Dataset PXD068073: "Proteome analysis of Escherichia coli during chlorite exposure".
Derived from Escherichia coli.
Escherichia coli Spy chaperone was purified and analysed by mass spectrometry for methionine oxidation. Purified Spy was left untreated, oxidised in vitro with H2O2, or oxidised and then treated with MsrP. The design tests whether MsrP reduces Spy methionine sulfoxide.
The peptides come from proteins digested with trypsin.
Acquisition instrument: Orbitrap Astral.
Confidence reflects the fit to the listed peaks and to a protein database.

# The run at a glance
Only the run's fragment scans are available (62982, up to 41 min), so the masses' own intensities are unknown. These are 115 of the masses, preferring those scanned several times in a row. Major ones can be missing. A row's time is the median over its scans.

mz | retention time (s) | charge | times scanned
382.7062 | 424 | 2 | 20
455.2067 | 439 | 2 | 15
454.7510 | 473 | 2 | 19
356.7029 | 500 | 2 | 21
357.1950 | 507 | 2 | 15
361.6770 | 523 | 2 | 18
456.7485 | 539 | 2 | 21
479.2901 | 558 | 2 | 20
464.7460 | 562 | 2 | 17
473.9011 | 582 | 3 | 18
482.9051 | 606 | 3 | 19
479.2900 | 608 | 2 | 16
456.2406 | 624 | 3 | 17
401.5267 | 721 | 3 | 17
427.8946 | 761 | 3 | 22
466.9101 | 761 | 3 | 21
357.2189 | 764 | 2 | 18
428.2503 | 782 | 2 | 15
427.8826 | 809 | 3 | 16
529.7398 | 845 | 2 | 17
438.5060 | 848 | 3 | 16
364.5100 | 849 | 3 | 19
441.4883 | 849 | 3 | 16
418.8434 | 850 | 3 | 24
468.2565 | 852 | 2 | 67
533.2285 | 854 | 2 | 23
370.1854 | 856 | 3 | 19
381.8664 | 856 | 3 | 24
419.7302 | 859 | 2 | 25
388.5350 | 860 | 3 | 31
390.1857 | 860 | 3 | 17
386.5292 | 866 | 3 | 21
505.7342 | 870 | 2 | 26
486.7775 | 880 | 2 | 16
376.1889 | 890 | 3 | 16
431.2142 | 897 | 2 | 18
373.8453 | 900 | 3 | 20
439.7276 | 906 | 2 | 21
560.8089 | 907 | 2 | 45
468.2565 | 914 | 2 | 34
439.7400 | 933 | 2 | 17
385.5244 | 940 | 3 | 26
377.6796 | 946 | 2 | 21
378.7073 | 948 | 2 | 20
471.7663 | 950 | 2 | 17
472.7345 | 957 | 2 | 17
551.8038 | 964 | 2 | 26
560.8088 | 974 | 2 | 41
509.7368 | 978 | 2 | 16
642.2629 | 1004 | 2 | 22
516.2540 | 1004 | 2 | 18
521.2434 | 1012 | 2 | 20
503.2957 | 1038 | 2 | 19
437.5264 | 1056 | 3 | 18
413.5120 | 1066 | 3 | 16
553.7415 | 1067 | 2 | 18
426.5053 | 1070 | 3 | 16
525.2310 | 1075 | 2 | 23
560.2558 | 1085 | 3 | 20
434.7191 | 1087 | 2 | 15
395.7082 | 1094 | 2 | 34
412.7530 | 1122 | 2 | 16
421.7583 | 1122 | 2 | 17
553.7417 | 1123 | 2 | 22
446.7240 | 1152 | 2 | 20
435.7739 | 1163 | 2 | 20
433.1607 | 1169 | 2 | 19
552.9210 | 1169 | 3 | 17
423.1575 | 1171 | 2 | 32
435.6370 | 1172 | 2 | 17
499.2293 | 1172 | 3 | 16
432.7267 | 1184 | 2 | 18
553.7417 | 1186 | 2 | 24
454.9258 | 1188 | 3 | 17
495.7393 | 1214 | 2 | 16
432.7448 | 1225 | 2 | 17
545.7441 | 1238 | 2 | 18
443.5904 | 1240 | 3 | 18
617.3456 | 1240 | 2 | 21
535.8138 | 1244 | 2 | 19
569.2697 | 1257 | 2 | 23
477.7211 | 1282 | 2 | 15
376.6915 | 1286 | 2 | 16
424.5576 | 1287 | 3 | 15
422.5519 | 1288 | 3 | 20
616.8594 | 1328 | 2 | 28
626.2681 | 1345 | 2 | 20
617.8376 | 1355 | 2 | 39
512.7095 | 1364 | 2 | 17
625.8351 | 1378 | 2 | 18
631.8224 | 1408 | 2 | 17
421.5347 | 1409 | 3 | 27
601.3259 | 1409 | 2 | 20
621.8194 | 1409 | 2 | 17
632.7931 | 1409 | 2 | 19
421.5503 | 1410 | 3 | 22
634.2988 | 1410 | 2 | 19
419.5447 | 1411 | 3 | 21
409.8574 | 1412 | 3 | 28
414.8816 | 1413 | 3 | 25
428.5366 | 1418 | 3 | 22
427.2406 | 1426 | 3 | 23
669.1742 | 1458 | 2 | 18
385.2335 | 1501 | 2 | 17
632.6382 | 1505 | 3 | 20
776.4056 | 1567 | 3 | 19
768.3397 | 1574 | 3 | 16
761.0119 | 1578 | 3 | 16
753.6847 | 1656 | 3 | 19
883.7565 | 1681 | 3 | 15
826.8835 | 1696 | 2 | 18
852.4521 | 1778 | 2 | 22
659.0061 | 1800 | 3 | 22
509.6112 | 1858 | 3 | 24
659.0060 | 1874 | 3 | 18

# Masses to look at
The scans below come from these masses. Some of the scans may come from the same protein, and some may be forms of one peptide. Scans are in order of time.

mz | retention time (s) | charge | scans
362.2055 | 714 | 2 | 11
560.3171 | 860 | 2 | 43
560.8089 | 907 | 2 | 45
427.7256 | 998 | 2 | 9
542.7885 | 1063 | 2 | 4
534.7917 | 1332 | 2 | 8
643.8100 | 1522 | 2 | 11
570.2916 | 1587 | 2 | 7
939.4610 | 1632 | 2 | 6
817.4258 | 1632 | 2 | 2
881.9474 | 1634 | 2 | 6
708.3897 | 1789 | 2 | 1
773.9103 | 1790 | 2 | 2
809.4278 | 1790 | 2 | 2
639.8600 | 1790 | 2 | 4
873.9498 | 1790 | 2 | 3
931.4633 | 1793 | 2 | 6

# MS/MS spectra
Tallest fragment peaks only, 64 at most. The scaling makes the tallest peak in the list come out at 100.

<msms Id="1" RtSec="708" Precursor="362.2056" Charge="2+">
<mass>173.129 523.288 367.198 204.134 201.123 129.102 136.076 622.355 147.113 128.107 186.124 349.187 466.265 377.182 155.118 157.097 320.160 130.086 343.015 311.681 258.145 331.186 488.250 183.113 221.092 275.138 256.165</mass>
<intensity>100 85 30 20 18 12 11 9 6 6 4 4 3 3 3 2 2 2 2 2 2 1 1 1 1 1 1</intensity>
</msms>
Matches: {"TVGVYGK": "99%"}
Source protein: Protein-methionine-sulfoxide reductase catalytic subunit MsrP (msrP, P76342)
Fragment matches:
ion	m/z
y1	147.11
y2	204.13
y3	367.20
y4	466.27
y5	523.29
y6	622.36
y6++	311.68
b2	201.12
b3	258.15
y1-H2O	129.10
y1-NH3	130.09
y2-H2O	186.12
y3-H2O	349.19
b2-H2O	183.11
a2	173.13
int VG	157.10
int YG	221.09
int VGV	256.17
int GVY	320.16
int GVYG	377.18
imm Y	136.08

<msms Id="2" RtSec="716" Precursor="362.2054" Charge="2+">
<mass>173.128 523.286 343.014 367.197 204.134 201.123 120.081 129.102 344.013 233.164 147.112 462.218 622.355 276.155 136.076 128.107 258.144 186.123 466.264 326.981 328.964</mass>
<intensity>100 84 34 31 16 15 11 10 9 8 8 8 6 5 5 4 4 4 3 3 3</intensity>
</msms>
Same precursor as scan 1 and at about the same time. Shared peaks include scan 1's b2, b3, y1, y2, y3, y4, y5 and y6.
Matches: {"TVGVYGK": "99%"}
Source protein: Protein-methionine-sulfoxide reductase catalytic subunit MsrP (msrP, P76342)
Fragment matches:
ion	m/z
y1	147.11
y2	204.13
y3	367.20
y4	466.26
y5	523.29
y6	622.36
b2	201.12
b3	258.14
y1-H2O	129.10
y2-H2O	186.12
a2	173.13
imm Y	136.08

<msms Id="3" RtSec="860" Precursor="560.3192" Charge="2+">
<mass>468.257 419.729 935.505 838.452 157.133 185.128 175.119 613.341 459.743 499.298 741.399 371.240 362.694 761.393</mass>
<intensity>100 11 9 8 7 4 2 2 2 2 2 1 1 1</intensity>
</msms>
Matches: {"ALPPQNGAPVR": "99%"}
Source protein: Protein-methionine-sulfoxide reductase catalytic subunit MsrP (msrP, P76342)
Fragment matches:
ion	m/z
y1	175.12
y3	371.24
y5	499.30
y6	613.34
y7	741.40
y8	838.45
y8++	419.73
y9	935.51
y9++	468.26
b2	185.13
y7-NH3++	362.69
y9-NH3++	459.74
a2	157.13

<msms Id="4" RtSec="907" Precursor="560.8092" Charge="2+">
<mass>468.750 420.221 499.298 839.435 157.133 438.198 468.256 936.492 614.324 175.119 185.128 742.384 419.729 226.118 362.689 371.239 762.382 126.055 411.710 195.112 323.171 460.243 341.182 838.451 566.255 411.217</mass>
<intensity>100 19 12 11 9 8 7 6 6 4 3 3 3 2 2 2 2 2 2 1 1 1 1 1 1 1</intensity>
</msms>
Compared with scan 3, the neutral mass is about 0.98 Da heavier. Shared peaks include that scan's b2, y1, y3 and y5. Moved by the same mass, divided by the ion's charge: that scan's y6 to 614.32, y7 to 742.38, y8 to 839.44, y8++ to 420.22, y9 to 936.49.
Matches: {"ALPPQN[Deamidated]GAPVR": "99%"}
Source protein: Protein-methionine-sulfoxide reductase catalytic subunit MsrP (msrP, P76342)
Fragment matches:
ion	m/z
y1	175.12
y3	371.24
y5	499.30
y6	614.32
y7	742.38
y8	839.44
y8++	420.22
y9	936.49
y9++	468.75
b2	185.13
y8-NH3++	411.71
a2	157.13
int PP	195.11
int PQ	226.12
int PPQ	323.17
int PPQN[Deamidated]	438.20
int PPQN[Deamidated]GA	566.26

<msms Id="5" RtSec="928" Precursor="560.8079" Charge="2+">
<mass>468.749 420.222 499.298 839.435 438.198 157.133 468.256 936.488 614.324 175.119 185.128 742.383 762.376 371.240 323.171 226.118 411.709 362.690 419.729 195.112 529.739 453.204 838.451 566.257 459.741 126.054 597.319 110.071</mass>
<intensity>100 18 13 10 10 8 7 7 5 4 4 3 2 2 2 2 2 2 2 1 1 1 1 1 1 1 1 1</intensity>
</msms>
The same precursor as scan 4 and at about the same time. Shared peaks include that scan's y3, y5, y6, y7, y8, y8++, y9 and y9++.
Matches: {"ALPPQN[Deamidated]GAPVR": "99%"}
Source protein: Protein-methionine-sulfoxide reductase catalytic subunit MsrP (msrP, P76342)
Fragment matches:
ion	m/z
y1	175.12
y3	371.24
y5	499.30
y6	614.32
y7	742.38
y8	839.44
y8++	420.22
y9	936.49
y9++	468.75
b2	185.13
y8-NH3++	411.71
a2	157.13
int PP	195.11
int PQ	226.12
int PPQ	323.17
int PPQN[Deamidated]	438.20
int PPQN[Deamidated]GA	566.26

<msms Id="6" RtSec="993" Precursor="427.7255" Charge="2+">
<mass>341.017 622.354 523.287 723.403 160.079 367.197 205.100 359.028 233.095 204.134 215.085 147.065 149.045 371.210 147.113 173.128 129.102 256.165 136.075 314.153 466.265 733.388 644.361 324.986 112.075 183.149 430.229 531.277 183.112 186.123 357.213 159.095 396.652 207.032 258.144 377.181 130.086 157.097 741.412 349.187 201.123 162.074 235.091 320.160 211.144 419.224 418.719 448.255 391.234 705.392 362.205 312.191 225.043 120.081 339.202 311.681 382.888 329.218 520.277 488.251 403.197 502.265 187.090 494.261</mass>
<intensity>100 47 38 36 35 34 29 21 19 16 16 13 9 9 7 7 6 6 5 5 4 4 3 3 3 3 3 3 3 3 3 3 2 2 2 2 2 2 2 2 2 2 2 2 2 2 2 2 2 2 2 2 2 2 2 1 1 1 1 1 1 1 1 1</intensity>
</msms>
Against scan 1, this peptide measures about 131.04 Da heavier. Shared peaks include that scan's y1, y2, y3, y4, y5, y6 and y6++.
Matches: {"MTVGVYGK": "99%"}
Source protein: Protein-methionine-sulfoxide reductase catalytic subunit MsrP (msrP, P76342)
Fragment matches:
ion	m/z
y1	147.11
y2	204.13
y3	367.20
y4	466.27
y5	523.29
y6	622.35
y6++	311.68
y7	723.40
y7++	362.21
b2	233.10
b5	488.25
y1-H2O	129.10
y1-NH3	130.09
y2-H2O	186.12
y3-H2O	349.19
y4-H2O	448.26
y7-H2O	705.39
b2-H2O	215.09
b3-H2O	314.15
a2	205.10
prec-H2O++	418.72
int VG	157.10
int TV-CO	173.13
int TV-H2O	183.11
int TV	201.12
int VGV	256.17
int TVG	258.14
int GVY	320.16
int TVGV	357.21
int GVYG	377.18
imm Y	136.08
prec-H2O++ iso1	419.22

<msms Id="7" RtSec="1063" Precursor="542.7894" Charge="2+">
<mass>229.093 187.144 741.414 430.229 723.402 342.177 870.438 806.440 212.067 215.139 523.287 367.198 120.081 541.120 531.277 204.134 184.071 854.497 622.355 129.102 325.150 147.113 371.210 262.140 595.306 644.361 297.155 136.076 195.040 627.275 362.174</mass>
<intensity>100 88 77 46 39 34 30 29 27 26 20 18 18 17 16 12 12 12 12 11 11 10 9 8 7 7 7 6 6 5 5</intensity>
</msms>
Compared with scan 6, this peptide measures about 230.13 Da heavier. Recurring here: that scan's y1, y2, y3, y5, y6 and y7.
Matches: {"TLM[Oxidation]TVGVYGK": "99%"}
Source protein: Protein-methionine-sulfoxide reductase catalytic subunit MsrP (msrP, P76342)
Fragment matches:
ion	m/z
y1	147.11
y2	204.13
y3	367.20
y5	523.29
y6	622.36
y7	723.40
y8	870.44
b2	215.14
b3	362.17
y1-H2O	129.10
y8-CH4SO	806.44
a2	187.14
imm Y	136.08

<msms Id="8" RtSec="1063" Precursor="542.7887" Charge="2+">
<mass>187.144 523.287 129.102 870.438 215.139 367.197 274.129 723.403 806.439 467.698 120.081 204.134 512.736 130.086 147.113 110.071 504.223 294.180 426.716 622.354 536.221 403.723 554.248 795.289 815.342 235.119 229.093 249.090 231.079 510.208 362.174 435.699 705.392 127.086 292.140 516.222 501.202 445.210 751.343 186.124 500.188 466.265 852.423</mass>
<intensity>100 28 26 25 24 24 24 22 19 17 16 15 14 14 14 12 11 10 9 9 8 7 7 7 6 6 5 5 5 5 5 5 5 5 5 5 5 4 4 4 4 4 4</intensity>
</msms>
Same precursor as scan 7 and at about the same time. Shared peaks include scan 7's b3, y1, y2, y3, y5, y6, y7 and y8.
Matches: {"TLM[Oxidation]TVGVYGK": "99%"}
Source protein: Protein-methionine-sulfoxide reductase catalytic subunit MsrP (msrP, P76342)
Fragment matches:
ion	m/z
y1	147.11
y2	204.13
y3	367.20
y4	466.27
y5	523.29
y6	622.35
y7	723.40
y8	870.44
b2	215.14
b3	362.17
y1-H2O	129.10
y1-NH3	130.09
y2-H2O	186.12
y7-H2O	705.39
y8-CH4SO	806.44
y8-H2O	852.42
y8-H2O++	426.72
b4-H2O	445.21
a2	187.14
int M[Oxidation]T-H2O	231.08
int M[Oxidation]T	249.09

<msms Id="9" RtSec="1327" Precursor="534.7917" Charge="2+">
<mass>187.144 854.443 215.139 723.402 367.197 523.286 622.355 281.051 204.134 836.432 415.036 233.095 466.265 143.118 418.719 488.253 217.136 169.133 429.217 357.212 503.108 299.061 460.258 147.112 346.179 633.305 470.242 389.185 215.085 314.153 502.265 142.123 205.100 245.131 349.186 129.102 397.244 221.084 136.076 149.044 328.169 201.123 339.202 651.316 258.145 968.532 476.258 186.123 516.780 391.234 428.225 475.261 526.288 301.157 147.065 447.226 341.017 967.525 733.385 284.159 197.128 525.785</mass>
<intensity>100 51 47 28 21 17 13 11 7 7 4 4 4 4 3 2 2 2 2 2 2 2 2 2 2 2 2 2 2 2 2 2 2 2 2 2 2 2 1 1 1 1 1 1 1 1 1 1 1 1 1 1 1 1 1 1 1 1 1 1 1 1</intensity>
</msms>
Against scan 8, the neutral mass is about 15.99 Da lighter. The peaks in common include scan 8's b2, y1, y2, y3, y4, y5, y6 and y7. Moved by the same mass: scan 8's b3 to 346.18, y8 to 854.44.
Matches: {"TLMTVGVYGK": "99%"}
Source protein: Protein-methionine-sulfoxide reductase catalytic subunit MsrP (msrP, P76342)
Fragment matches:
ion	m/z
y1	147.11
y2	204.13
y3	367.20
y4	466.27
y5	523.29
y6	622.36
y7	723.40
y8	854.44
y9	967.53
b2	215.14
b3	346.18
b4	447.23
y1-H2O	129.10
y2-H2O	186.12
y3-H2O	349.19
y8-H2O	836.43
y8-H2O++	418.72
y9-H2O++	475.26
b2-H2O	197.13
b3-H2O	328.17
b4-H2O	429.22
a2	187.14
prec-H2O++	525.79
int TV	201.12
int MT-CO	205.10
int MT-H2O	215.09
int LM-CO	217.14
int MT	233.10
int LM	245.13
int TVG	258.15
int TVGV	357.21
int MTVG	389.19
imm Y	136.08
prec-H2O++ iso1	526.29
y9 iso1	968.53

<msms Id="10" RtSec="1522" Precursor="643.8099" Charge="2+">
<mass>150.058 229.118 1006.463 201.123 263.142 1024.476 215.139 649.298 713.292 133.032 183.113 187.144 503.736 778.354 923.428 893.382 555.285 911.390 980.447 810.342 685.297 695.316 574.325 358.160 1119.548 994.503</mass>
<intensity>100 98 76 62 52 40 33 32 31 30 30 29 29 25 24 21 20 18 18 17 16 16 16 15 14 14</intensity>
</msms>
Matches: {"LDEAM[Oxidation]HPLTLM": "98%"}
Source protein: Protein-methionine-sulfoxide reductase catalytic subunit MsrP (msrP, P76342)
Fragment matches:
ion	m/z
y1	150.06
y2	263.14
y5	574.33
b2	229.12
b3	358.16
b6	713.29
b7	810.34
b8	923.43
b9	1024.48
y9-CH4SO	994.50
b6-CH4SO	649.30
b9-H2O	1006.46
b9-H2O++	503.74
b10-H2O	1119.55
a2	201.12
a6	685.30
int LT-CO	187.14
int LT	215.14

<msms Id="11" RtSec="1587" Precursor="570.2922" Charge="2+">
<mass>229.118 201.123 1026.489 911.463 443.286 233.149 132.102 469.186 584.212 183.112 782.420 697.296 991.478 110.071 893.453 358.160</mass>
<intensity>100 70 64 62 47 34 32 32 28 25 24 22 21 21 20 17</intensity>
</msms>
Matches: {"LDEAMHPLTL": "99%"}
Source protein: Protein-methionine-sulfoxide reductase catalytic subunit MsrP (msrP, P76342)
Fragment matches:
ion	m/z
y1	132.10
y2	233.15
y4	443.29
y7	782.42
y8	911.46
y9	1026.49
b2	229.12
b3	358.16
b6	697.30
y8-H2O	893.45
a2	201.12
int EAMH	469.19
imm H	110.07

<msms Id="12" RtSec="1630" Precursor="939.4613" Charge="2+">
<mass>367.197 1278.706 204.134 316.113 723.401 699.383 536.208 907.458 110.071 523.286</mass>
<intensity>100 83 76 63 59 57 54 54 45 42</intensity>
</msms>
Compared with scan 7, this peptide measures about 793.34 Da heavier. Recurring here: scan 7's y2, y3, y5 and y7.
Matches: {"DEAM[Oxidation]HPLTLMTVGVYGK": "85%"}
Source protein: Protein-methionine-sulfoxide reductase catalytic subunit MsrP (msrP, P76342)
Fragment matches:
ion	m/z
y2	204.13
y3	367.20
y5	523.29
y7	723.40
y12	1278.71
b3	316.11
y13-H2O++	699.38
b5-CH4SO	536.21
prec-CH4SO++	907.46
imm H	110.07

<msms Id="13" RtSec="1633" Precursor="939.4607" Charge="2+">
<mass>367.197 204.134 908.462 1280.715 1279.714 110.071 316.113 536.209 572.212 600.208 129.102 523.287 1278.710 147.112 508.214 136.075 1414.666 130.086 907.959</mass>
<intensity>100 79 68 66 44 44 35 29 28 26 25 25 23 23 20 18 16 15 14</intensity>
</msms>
Same precursor as scan 12 and at about the same time. Recurring here: scan 12's b3, y2, y3, y5 and y12.
Matches: {"DEAM[Oxidation]HPLTLMTVGVYGK": "90%"}
Source protein: Protein-methionine-sulfoxide reductase catalytic subunit MsrP (msrP, P76342)
Fragment matches:
ion	m/z
y1	147.11
y2	204.13
y3	367.20
y5	523.29
y12	1278.71
b3	316.11
b5	600.21
y1-H2O	129.10
y1-NH3	130.09
b5-CH4SO	536.21
a5	572.21
imm H	110.07
imm Y	136.08

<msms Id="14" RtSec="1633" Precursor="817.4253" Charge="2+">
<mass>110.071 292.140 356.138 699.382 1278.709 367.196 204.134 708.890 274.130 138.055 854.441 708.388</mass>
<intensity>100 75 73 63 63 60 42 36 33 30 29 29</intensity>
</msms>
Compared with scan 13, this peptide measures about 244.07 Da lighter. Shared peaks include that scan's y2, y3 and y12. Shifted by that mass: that scan's b5 to 356.14 (b3 here).
Matches: {"AM[Oxidation]HPLTLMTVGVYGK": "90%"}
Source protein: Protein-methionine-sulfoxide reductase catalytic subunit MsrP (msrP, P76342)
Fragment matches:
ion	m/z
y2	204.13
y3	367.20
y8	854.44
y12	1278.71
y13++	708.39
b3	356.14
y13-H2O++	699.38
b3-CH4SO	292.14
imm H	110.07
y13++ iso1	708.89

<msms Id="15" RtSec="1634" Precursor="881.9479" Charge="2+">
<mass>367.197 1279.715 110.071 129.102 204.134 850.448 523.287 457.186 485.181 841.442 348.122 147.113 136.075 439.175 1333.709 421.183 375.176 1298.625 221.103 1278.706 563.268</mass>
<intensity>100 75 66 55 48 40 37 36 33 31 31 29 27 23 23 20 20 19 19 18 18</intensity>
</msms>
Compared with scan 13, the neutral mass is about 115.03 Da lighter. Shared peaks include scan 13's y1, y2, y3, y5 and y12. Moved by the same mass: that scan's b5 to 485.18 (b4 here).
Matches: {"EAM[Oxidation]HPLTLMTVGVYGK": "90%"}
Source protein: Protein-methionine-sulfoxide reductase catalytic subunit MsrP (msrP, P76342)
Fragment matches:
ion	m/z
y1	147.11
y2	204.13
y3	367.20
y5	523.29
y12	1278.71
b3	348.12
b4	485.18
y1-H2O	129.10
b4-CH4SO	421.18
a4	457.19
imm H	110.07
imm Y	136.08

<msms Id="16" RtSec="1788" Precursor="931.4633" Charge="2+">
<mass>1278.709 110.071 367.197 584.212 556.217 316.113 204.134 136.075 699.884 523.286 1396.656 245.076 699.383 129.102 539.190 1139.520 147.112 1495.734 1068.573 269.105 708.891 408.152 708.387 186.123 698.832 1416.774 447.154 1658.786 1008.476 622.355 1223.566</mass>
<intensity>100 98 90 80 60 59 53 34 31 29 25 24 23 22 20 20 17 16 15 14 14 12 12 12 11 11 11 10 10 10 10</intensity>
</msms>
Relative to scan 13, this peptide measures about 15.99 Da lighter. Shared peaks include scan 13's b3, y1, y2, y3, y5 and y12. Moved by the same mass: scan 13's b5 to 584.21.
Matches: {"DEAMHPLTLMTVGVYGK": "99%"}
Source protein: Protein-methionine-sulfoxide reductase catalytic subunit MsrP (msrP, P76342)
Fragment matches:
ion	m/z
y1	147.11
y2	204.13
y3	367.20
y5	523.29
y6	622.36
y10	1068.57
y12	1278.71
y13++	708.39
b2	245.08
b3	316.11
b4	447.15
b5	584.21
b9	1008.48
b10	1139.52
b13	1396.66
b13++	698.83
b14	1495.73
b15	1658.79
y1-H2O	129.10
y2-H2O	186.12
y13-H2O++	699.38
a5	556.22
int MH	269.11
imm H	110.07
imm Y	136.08
y13-H2O++ iso1	699.88
y13++ iso1	708.89

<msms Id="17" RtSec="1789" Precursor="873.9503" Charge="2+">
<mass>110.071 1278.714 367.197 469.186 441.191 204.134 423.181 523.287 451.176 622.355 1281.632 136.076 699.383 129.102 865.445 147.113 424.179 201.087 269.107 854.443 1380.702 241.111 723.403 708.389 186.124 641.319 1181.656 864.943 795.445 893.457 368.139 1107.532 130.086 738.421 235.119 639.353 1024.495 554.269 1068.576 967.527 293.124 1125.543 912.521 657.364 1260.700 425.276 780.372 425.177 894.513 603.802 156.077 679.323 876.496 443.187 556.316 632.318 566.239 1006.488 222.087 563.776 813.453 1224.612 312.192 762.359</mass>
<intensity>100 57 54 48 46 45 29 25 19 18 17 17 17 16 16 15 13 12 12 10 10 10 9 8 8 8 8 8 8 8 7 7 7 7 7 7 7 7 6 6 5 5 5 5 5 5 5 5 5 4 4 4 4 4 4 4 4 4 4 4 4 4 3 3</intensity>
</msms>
Compared with scan 15, the neutral mass is about 16.00 Da lighter. Shared peaks include scan 15's y1, y2, y3, y5 and y12. Moved by the same mass: that scan's b4 to 469.19.
Matches: {"EAMHPLTLMTVGVYGK": "99%"}
Source protein: Protein-methionine-sulfoxide reductase catalytic subunit MsrP (msrP, P76342)
Fragment matches:
ion	m/z
y1	147.11
y2	204.13
y3	367.20
y5	523.29
y6	622.36
y7	723.40
y8	854.44
y9	967.53
y10	1068.58
y11	1181.66
y12	1278.71
y13++	708.39
b2	201.09
b4	469.19
b5	566.24
b6	679.32
b7	780.37
b8	893.46
b9	1024.50
b10	1125.54
b11	1224.61
b12	1281.63
b12++	641.32
b13	1380.70
y1-H2O	129.10
y1-NH3	130.09
y2-H2O	186.12
y12-H2O	1260.70
y13-H2O++	699.38
b4-H2O	451.18
b7-H2O	762.36
b9-H2O	1006.49
b10-H2O	1107.53
b10-H2O++	554.27
b11-H2O++	603.80
b12-H2O++	632.32
a4	441.19
prec-H2O++	864.94
int HP	235.12
int MH-CO	241.11
int MH	269.11
int PLT	312.19
int PLTL	425.28
int PLTLM	556.32
int PLTLMT	657.36
imm H	110.07
imm Y	136.08
prec-H2O++ iso1	865.45

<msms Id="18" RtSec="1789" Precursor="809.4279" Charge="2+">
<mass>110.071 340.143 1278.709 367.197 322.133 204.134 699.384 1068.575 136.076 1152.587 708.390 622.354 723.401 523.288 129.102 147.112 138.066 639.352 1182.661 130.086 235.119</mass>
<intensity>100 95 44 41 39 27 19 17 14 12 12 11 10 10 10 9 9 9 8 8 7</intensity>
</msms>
Relative to scan 14, the neutral mass is about 15.99 Da lighter. The peaks in common include that scan's y2, y3, y12 and y13++. Moved by the same mass: scan 14's b3 to 340.14.
Matches: {"AMHPLTLMTVGVYGK": "99%"}
Source protein: Protein-methionine-sulfoxide reductase catalytic subunit MsrP (msrP, P76342)
Fragment matches:
ion	m/z
y1	147.11
y2	204.13
y3	367.20
y5	523.29
y6	622.35
y7	723.40
y10	1068.58
y12	1278.71
y13++	708.39
b3	340.14
b11	1152.59
y1-H2O	129.10
y1-NH3	130.09
y13-H2O++	699.38
b3-H2O	322.13
int HP	235.12
imm H	110.07
imm Y	136.08

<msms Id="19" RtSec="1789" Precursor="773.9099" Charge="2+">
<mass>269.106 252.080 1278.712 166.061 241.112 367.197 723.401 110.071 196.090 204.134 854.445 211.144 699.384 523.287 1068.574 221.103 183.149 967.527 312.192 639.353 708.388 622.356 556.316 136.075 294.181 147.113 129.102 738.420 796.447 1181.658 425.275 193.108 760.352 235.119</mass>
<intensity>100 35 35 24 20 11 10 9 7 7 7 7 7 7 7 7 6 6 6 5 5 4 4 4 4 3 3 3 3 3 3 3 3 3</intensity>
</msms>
Compared with scan 18, the neutral mass is about 71.04 Da lighter. Recurring here: that scan's y2, y3, y5, y6, y7, y10, y12 and y13++. Moved by the same mass: that scan's b3 to 269.11 (b2 here).
Matches: {"MHPLTLMTVGVYGK": "99%"}
Source protein: Protein-methionine-sulfoxide reductase catalytic subunit MsrP (msrP, P76342)
Fragment matches:
ion	m/z
y1	147.11
y2	204.13
y3	367.20
y5	523.29
y6	622.36
y7	723.40
y8	854.45
y9	967.53
y10	1068.57
y11	1181.66
y12	1278.71
y13++	708.39
b2	269.11
y1-H2O	129.10
y13-H2O++	699.38
a2	241.11
int PL-CO	183.15
int PL	211.14
int HP	235.12
int PLT-H2O	294.18
int PLT	312.19
int PLTL	425.28
int PLTLM	556.32
imm H	110.07
imm Y	136.08

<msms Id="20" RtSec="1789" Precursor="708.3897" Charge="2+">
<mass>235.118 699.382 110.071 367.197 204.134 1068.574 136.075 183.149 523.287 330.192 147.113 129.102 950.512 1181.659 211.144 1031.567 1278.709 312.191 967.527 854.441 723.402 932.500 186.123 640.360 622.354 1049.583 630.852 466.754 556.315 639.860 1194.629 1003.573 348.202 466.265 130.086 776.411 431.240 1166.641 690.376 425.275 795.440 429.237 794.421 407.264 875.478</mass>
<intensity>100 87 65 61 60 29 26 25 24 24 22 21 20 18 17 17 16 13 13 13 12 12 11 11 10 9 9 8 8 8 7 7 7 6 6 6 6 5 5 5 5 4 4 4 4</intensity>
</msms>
Against scan 19, this peptide measures about 131.04 Da lighter. The peaks in common include that scan's y5, y6, y7, y8, y9, y10, y11 and y12.
Matches: {"HPLTLMTVGVYGK": "99%"}
Source protein: Protein-methionine-sulfoxide reductase catalytic subunit MsrP (msrP, P76342)
Fragment matches:
ion	m/z
y1	147.11
y2	204.13
y3	367.20
y4	466.27
y5	523.29
y6	622.35
y7	723.40
y8	854.44
y9	967.53
y10	1068.57
y11	1181.66
y12	1278.71
y12++	639.86
b2	235.12
b3	348.20
b7	794.42
b9	950.51
b10	1049.58
y1-H2O	129.10
y1-NH3	130.09
y2-H2O	186.12
y12-H2O++	630.85
b3-H2O	330.19
b4-H2O	431.24
b7-H2O	776.41
b8-H2O	875.48
b9-H2O	932.50
b9-H2O++	466.75
b10-H2O	1031.57
b11-H2O	1194.63
prec-H2O++	699.38
int PL-CO	183.15
int PL	211.14
int PLT	312.19
int PLTL	425.28
int PLTLM	556.32
imm H	110.07
imm Y	136.08
y12++ iso1	640.36

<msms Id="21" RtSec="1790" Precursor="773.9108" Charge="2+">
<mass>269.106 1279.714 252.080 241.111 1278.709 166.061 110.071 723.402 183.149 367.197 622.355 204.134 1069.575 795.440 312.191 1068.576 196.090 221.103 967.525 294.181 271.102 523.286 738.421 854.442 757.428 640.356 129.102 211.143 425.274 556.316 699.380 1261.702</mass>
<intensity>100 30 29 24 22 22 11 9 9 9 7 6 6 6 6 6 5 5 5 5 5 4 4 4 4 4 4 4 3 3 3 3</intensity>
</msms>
Same precursor as scan 19 and at about the same time. Shared peaks include that scan's y3, y5, y6, y7, y8, y9, y10 and y12.
Matches: {"MHPLTLMTVGVYGK": "99%"}
Source protein: Protein-methionine-sulfoxide reductase catalytic subunit MsrP (msrP, P76342)
Fragment matches:
ion	m/z
y2	204.13
y3	367.20
y5	523.29
y6	622.36
y7	723.40
y8	854.44
y9	967.53
y10	1068.58
y12	1278.71
b2	269.11
y1-H2O	129.10
y13-H2O++	699.38
a2	241.11
int PL-CO	183.15
int PL	211.14
int PLT-H2O	294.18
int PLT	312.19
int PLTL	425.27
int PLTLM	556.32
imm H	110.07
y10 iso1	1069.58
y12 iso1	1279.71

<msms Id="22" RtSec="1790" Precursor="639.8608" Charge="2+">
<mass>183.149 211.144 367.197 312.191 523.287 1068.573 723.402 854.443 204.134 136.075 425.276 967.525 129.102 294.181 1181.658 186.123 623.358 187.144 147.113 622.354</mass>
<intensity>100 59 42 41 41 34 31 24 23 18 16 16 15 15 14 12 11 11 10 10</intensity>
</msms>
Compared with scan 20, the neutral mass is about 137.06 Da lighter. Shared peaks include scan 20's y3, y5, y6, y7, y8, y9, y10 and y11. Moved by the same mass: that scan's b3 to 211.14 (b2 here).
Matches: {"PLTLMTVGVYGK": "99%"}
Source protein: Protein-methionine-sulfoxide reductase catalytic subunit MsrP (msrP, P76342)
Fragment matches:
ion	m/z
y1	147.11
y2	204.13
y3	367.20
y5	523.29
y6	622.35
y7	723.40
y8	854.44
y9	967.53
y10	1068.57
y11	1181.66
b2	211.14
b3	312.19
b4	425.28
y1-H2O	129.10
y2-H2O	186.12
b3-H2O	294.18
a2	183.15
imm Y	136.08

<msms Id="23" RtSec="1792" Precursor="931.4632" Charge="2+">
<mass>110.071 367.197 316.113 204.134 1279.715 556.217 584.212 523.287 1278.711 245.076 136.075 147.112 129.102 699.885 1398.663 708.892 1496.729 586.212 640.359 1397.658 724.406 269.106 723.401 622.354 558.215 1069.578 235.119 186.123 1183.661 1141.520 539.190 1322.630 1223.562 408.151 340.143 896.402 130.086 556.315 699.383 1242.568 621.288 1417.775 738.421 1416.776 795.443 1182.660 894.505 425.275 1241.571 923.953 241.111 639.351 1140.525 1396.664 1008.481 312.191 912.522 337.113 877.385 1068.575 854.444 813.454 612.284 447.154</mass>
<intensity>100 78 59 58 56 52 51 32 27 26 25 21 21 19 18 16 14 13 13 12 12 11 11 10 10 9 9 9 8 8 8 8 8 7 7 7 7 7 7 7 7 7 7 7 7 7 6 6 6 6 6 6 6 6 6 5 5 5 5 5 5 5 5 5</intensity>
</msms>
Same precursor as scan 16 and at about the same time. Recurring here: that scan's b13, y1, y2, y3, y5, y6, y10 and y12.
Matches: {"DEAMHPLTLMTVGVYGK": "99%"}
Source protein: Protein-methionine-sulfoxide reductase catalytic subunit MsrP (msrP, P76342)
Fragment matches:
ion	m/z
y1	147.11
y2	204.13
y3	367.20
y5	523.29
y6	622.35
y7	723.40
y8	854.44
y10	1068.58
y12	1278.71
b2	245.08
b3	316.11
b4	447.15
b5	584.21
b9	1008.48
b13	1396.66
y1-H2O	129.10
y1-NH3	130.09
y2-H2O	186.12
y13-H2O++	699.38
b8-H2O	877.39
a5	556.22
int HP	235.12
int MH-CO	241.11
int MH	269.11
int PLT	312.19
int AMH	340.14
int PLTL	425.28
int PLTLM	556.32
imm H	110.07
imm Y	136.08

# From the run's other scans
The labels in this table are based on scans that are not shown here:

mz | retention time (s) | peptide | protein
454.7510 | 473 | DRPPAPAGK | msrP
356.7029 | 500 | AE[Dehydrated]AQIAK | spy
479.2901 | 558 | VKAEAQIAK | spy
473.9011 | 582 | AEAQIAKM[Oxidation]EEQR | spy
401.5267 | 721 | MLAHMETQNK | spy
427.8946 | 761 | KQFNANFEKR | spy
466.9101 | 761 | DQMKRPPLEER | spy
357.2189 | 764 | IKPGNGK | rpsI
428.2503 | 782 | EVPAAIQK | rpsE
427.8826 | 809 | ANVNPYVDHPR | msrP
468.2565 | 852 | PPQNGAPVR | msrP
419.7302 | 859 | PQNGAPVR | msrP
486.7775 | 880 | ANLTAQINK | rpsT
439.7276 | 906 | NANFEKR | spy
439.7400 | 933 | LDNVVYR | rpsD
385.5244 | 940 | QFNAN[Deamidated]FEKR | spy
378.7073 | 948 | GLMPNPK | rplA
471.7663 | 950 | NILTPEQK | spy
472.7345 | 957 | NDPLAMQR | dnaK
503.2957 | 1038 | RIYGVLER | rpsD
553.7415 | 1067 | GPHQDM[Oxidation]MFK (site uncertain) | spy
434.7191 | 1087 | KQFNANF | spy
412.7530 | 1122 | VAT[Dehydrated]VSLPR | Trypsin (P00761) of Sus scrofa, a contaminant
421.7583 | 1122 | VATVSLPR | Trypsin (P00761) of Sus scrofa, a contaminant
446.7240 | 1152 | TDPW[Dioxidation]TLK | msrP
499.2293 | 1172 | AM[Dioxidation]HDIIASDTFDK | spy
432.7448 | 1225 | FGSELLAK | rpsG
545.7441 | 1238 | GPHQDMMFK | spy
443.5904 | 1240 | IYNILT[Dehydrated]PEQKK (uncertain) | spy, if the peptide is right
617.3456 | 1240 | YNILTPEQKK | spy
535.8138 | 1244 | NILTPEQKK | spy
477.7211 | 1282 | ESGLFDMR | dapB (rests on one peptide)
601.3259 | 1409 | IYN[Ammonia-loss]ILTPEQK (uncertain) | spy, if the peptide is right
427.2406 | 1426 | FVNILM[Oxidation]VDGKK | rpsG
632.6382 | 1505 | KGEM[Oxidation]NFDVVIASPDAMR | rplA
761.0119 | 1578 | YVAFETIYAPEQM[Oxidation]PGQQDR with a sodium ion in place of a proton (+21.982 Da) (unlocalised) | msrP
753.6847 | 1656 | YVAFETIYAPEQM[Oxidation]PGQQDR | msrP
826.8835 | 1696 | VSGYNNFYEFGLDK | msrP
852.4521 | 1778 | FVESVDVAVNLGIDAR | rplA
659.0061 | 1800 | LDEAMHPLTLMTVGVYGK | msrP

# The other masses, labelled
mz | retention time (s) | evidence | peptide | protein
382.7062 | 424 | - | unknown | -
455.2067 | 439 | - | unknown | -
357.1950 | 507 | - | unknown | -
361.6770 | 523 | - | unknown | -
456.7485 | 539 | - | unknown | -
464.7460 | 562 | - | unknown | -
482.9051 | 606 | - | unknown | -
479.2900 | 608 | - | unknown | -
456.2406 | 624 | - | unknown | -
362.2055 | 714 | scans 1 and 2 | TVGVYGK | msrP
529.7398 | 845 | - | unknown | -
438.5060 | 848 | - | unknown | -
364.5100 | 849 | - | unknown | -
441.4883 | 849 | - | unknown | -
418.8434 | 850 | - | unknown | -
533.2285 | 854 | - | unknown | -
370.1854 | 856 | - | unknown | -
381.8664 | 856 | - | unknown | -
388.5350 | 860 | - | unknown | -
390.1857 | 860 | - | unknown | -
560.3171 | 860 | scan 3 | ALPPQNGAPVR | msrP
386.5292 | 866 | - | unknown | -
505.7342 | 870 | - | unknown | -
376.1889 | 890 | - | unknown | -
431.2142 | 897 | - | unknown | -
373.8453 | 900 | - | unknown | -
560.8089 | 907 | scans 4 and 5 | ALPPQN[Deamidated]GAPVR | msrP
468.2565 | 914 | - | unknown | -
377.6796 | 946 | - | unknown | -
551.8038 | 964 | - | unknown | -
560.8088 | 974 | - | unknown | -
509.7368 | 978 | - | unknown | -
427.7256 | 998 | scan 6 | MTVGVYGK | msrP
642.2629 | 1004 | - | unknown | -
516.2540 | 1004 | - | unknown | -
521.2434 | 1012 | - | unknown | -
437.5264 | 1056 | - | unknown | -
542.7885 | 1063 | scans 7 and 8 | TLM[Oxidation]TVGVYGK | msrP
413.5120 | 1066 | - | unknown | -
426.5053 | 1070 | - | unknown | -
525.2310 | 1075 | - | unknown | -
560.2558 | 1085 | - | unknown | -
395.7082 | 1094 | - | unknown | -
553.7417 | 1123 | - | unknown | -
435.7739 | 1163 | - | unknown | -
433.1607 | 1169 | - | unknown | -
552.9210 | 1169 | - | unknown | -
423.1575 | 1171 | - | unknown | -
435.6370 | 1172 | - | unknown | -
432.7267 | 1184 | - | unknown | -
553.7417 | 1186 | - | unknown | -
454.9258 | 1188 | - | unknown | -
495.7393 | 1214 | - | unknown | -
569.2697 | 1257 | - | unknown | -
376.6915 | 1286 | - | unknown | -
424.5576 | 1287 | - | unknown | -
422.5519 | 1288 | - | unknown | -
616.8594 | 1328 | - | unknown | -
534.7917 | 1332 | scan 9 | TLMTVGVYGK | msrP
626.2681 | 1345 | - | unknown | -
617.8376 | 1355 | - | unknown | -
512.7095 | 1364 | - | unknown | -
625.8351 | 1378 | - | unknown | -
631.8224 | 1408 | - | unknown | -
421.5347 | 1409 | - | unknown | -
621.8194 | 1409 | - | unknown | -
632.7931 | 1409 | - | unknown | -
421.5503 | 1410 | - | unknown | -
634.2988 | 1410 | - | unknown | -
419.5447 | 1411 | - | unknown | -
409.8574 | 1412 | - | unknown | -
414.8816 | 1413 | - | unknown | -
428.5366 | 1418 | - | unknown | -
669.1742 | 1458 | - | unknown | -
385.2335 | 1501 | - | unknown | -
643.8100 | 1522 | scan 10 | LDEAM[Oxidation]HPLTLM | msrP
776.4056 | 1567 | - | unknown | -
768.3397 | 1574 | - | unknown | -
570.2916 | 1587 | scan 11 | LDEAMHPLTL | msrP
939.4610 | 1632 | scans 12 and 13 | DEAM[Oxidation]HPLTLMTVGVYGK | msrP
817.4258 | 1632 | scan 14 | AM[Oxidation]HPLTLMTVGVYGK | msrP
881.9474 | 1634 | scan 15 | EAM[Oxidation]HPLTLMTVGVYGK | msrP
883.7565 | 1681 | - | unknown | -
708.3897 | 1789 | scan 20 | HPLTLMTVGVYGK | msrP
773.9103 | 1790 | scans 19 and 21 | MHPLTLMTVGVYGK | msrP
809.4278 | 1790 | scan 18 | AMHPLTLMTVGVYGK | msrP
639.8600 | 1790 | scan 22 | PLTLMTVGVYGK | msrP
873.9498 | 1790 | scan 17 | EAMHPLTLMTVGVYGK | msrP
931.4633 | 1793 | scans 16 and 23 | DEAMHPLTLMTVGVYGK | msrP
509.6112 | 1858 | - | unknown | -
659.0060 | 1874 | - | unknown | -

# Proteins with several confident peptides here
- Scans 1, 2, 3, 4, 5, 6, 7, 8, 9, 10, 11, 12, 13, 14, 15, 16, 17, 18, 19, 20, 21, 22 and 23: 12 peptides of Protein-methionine-sulfoxide reductase catalytic subunit MsrP (msrP, P76342). These scans cover residues 210-238 of its 334 residues.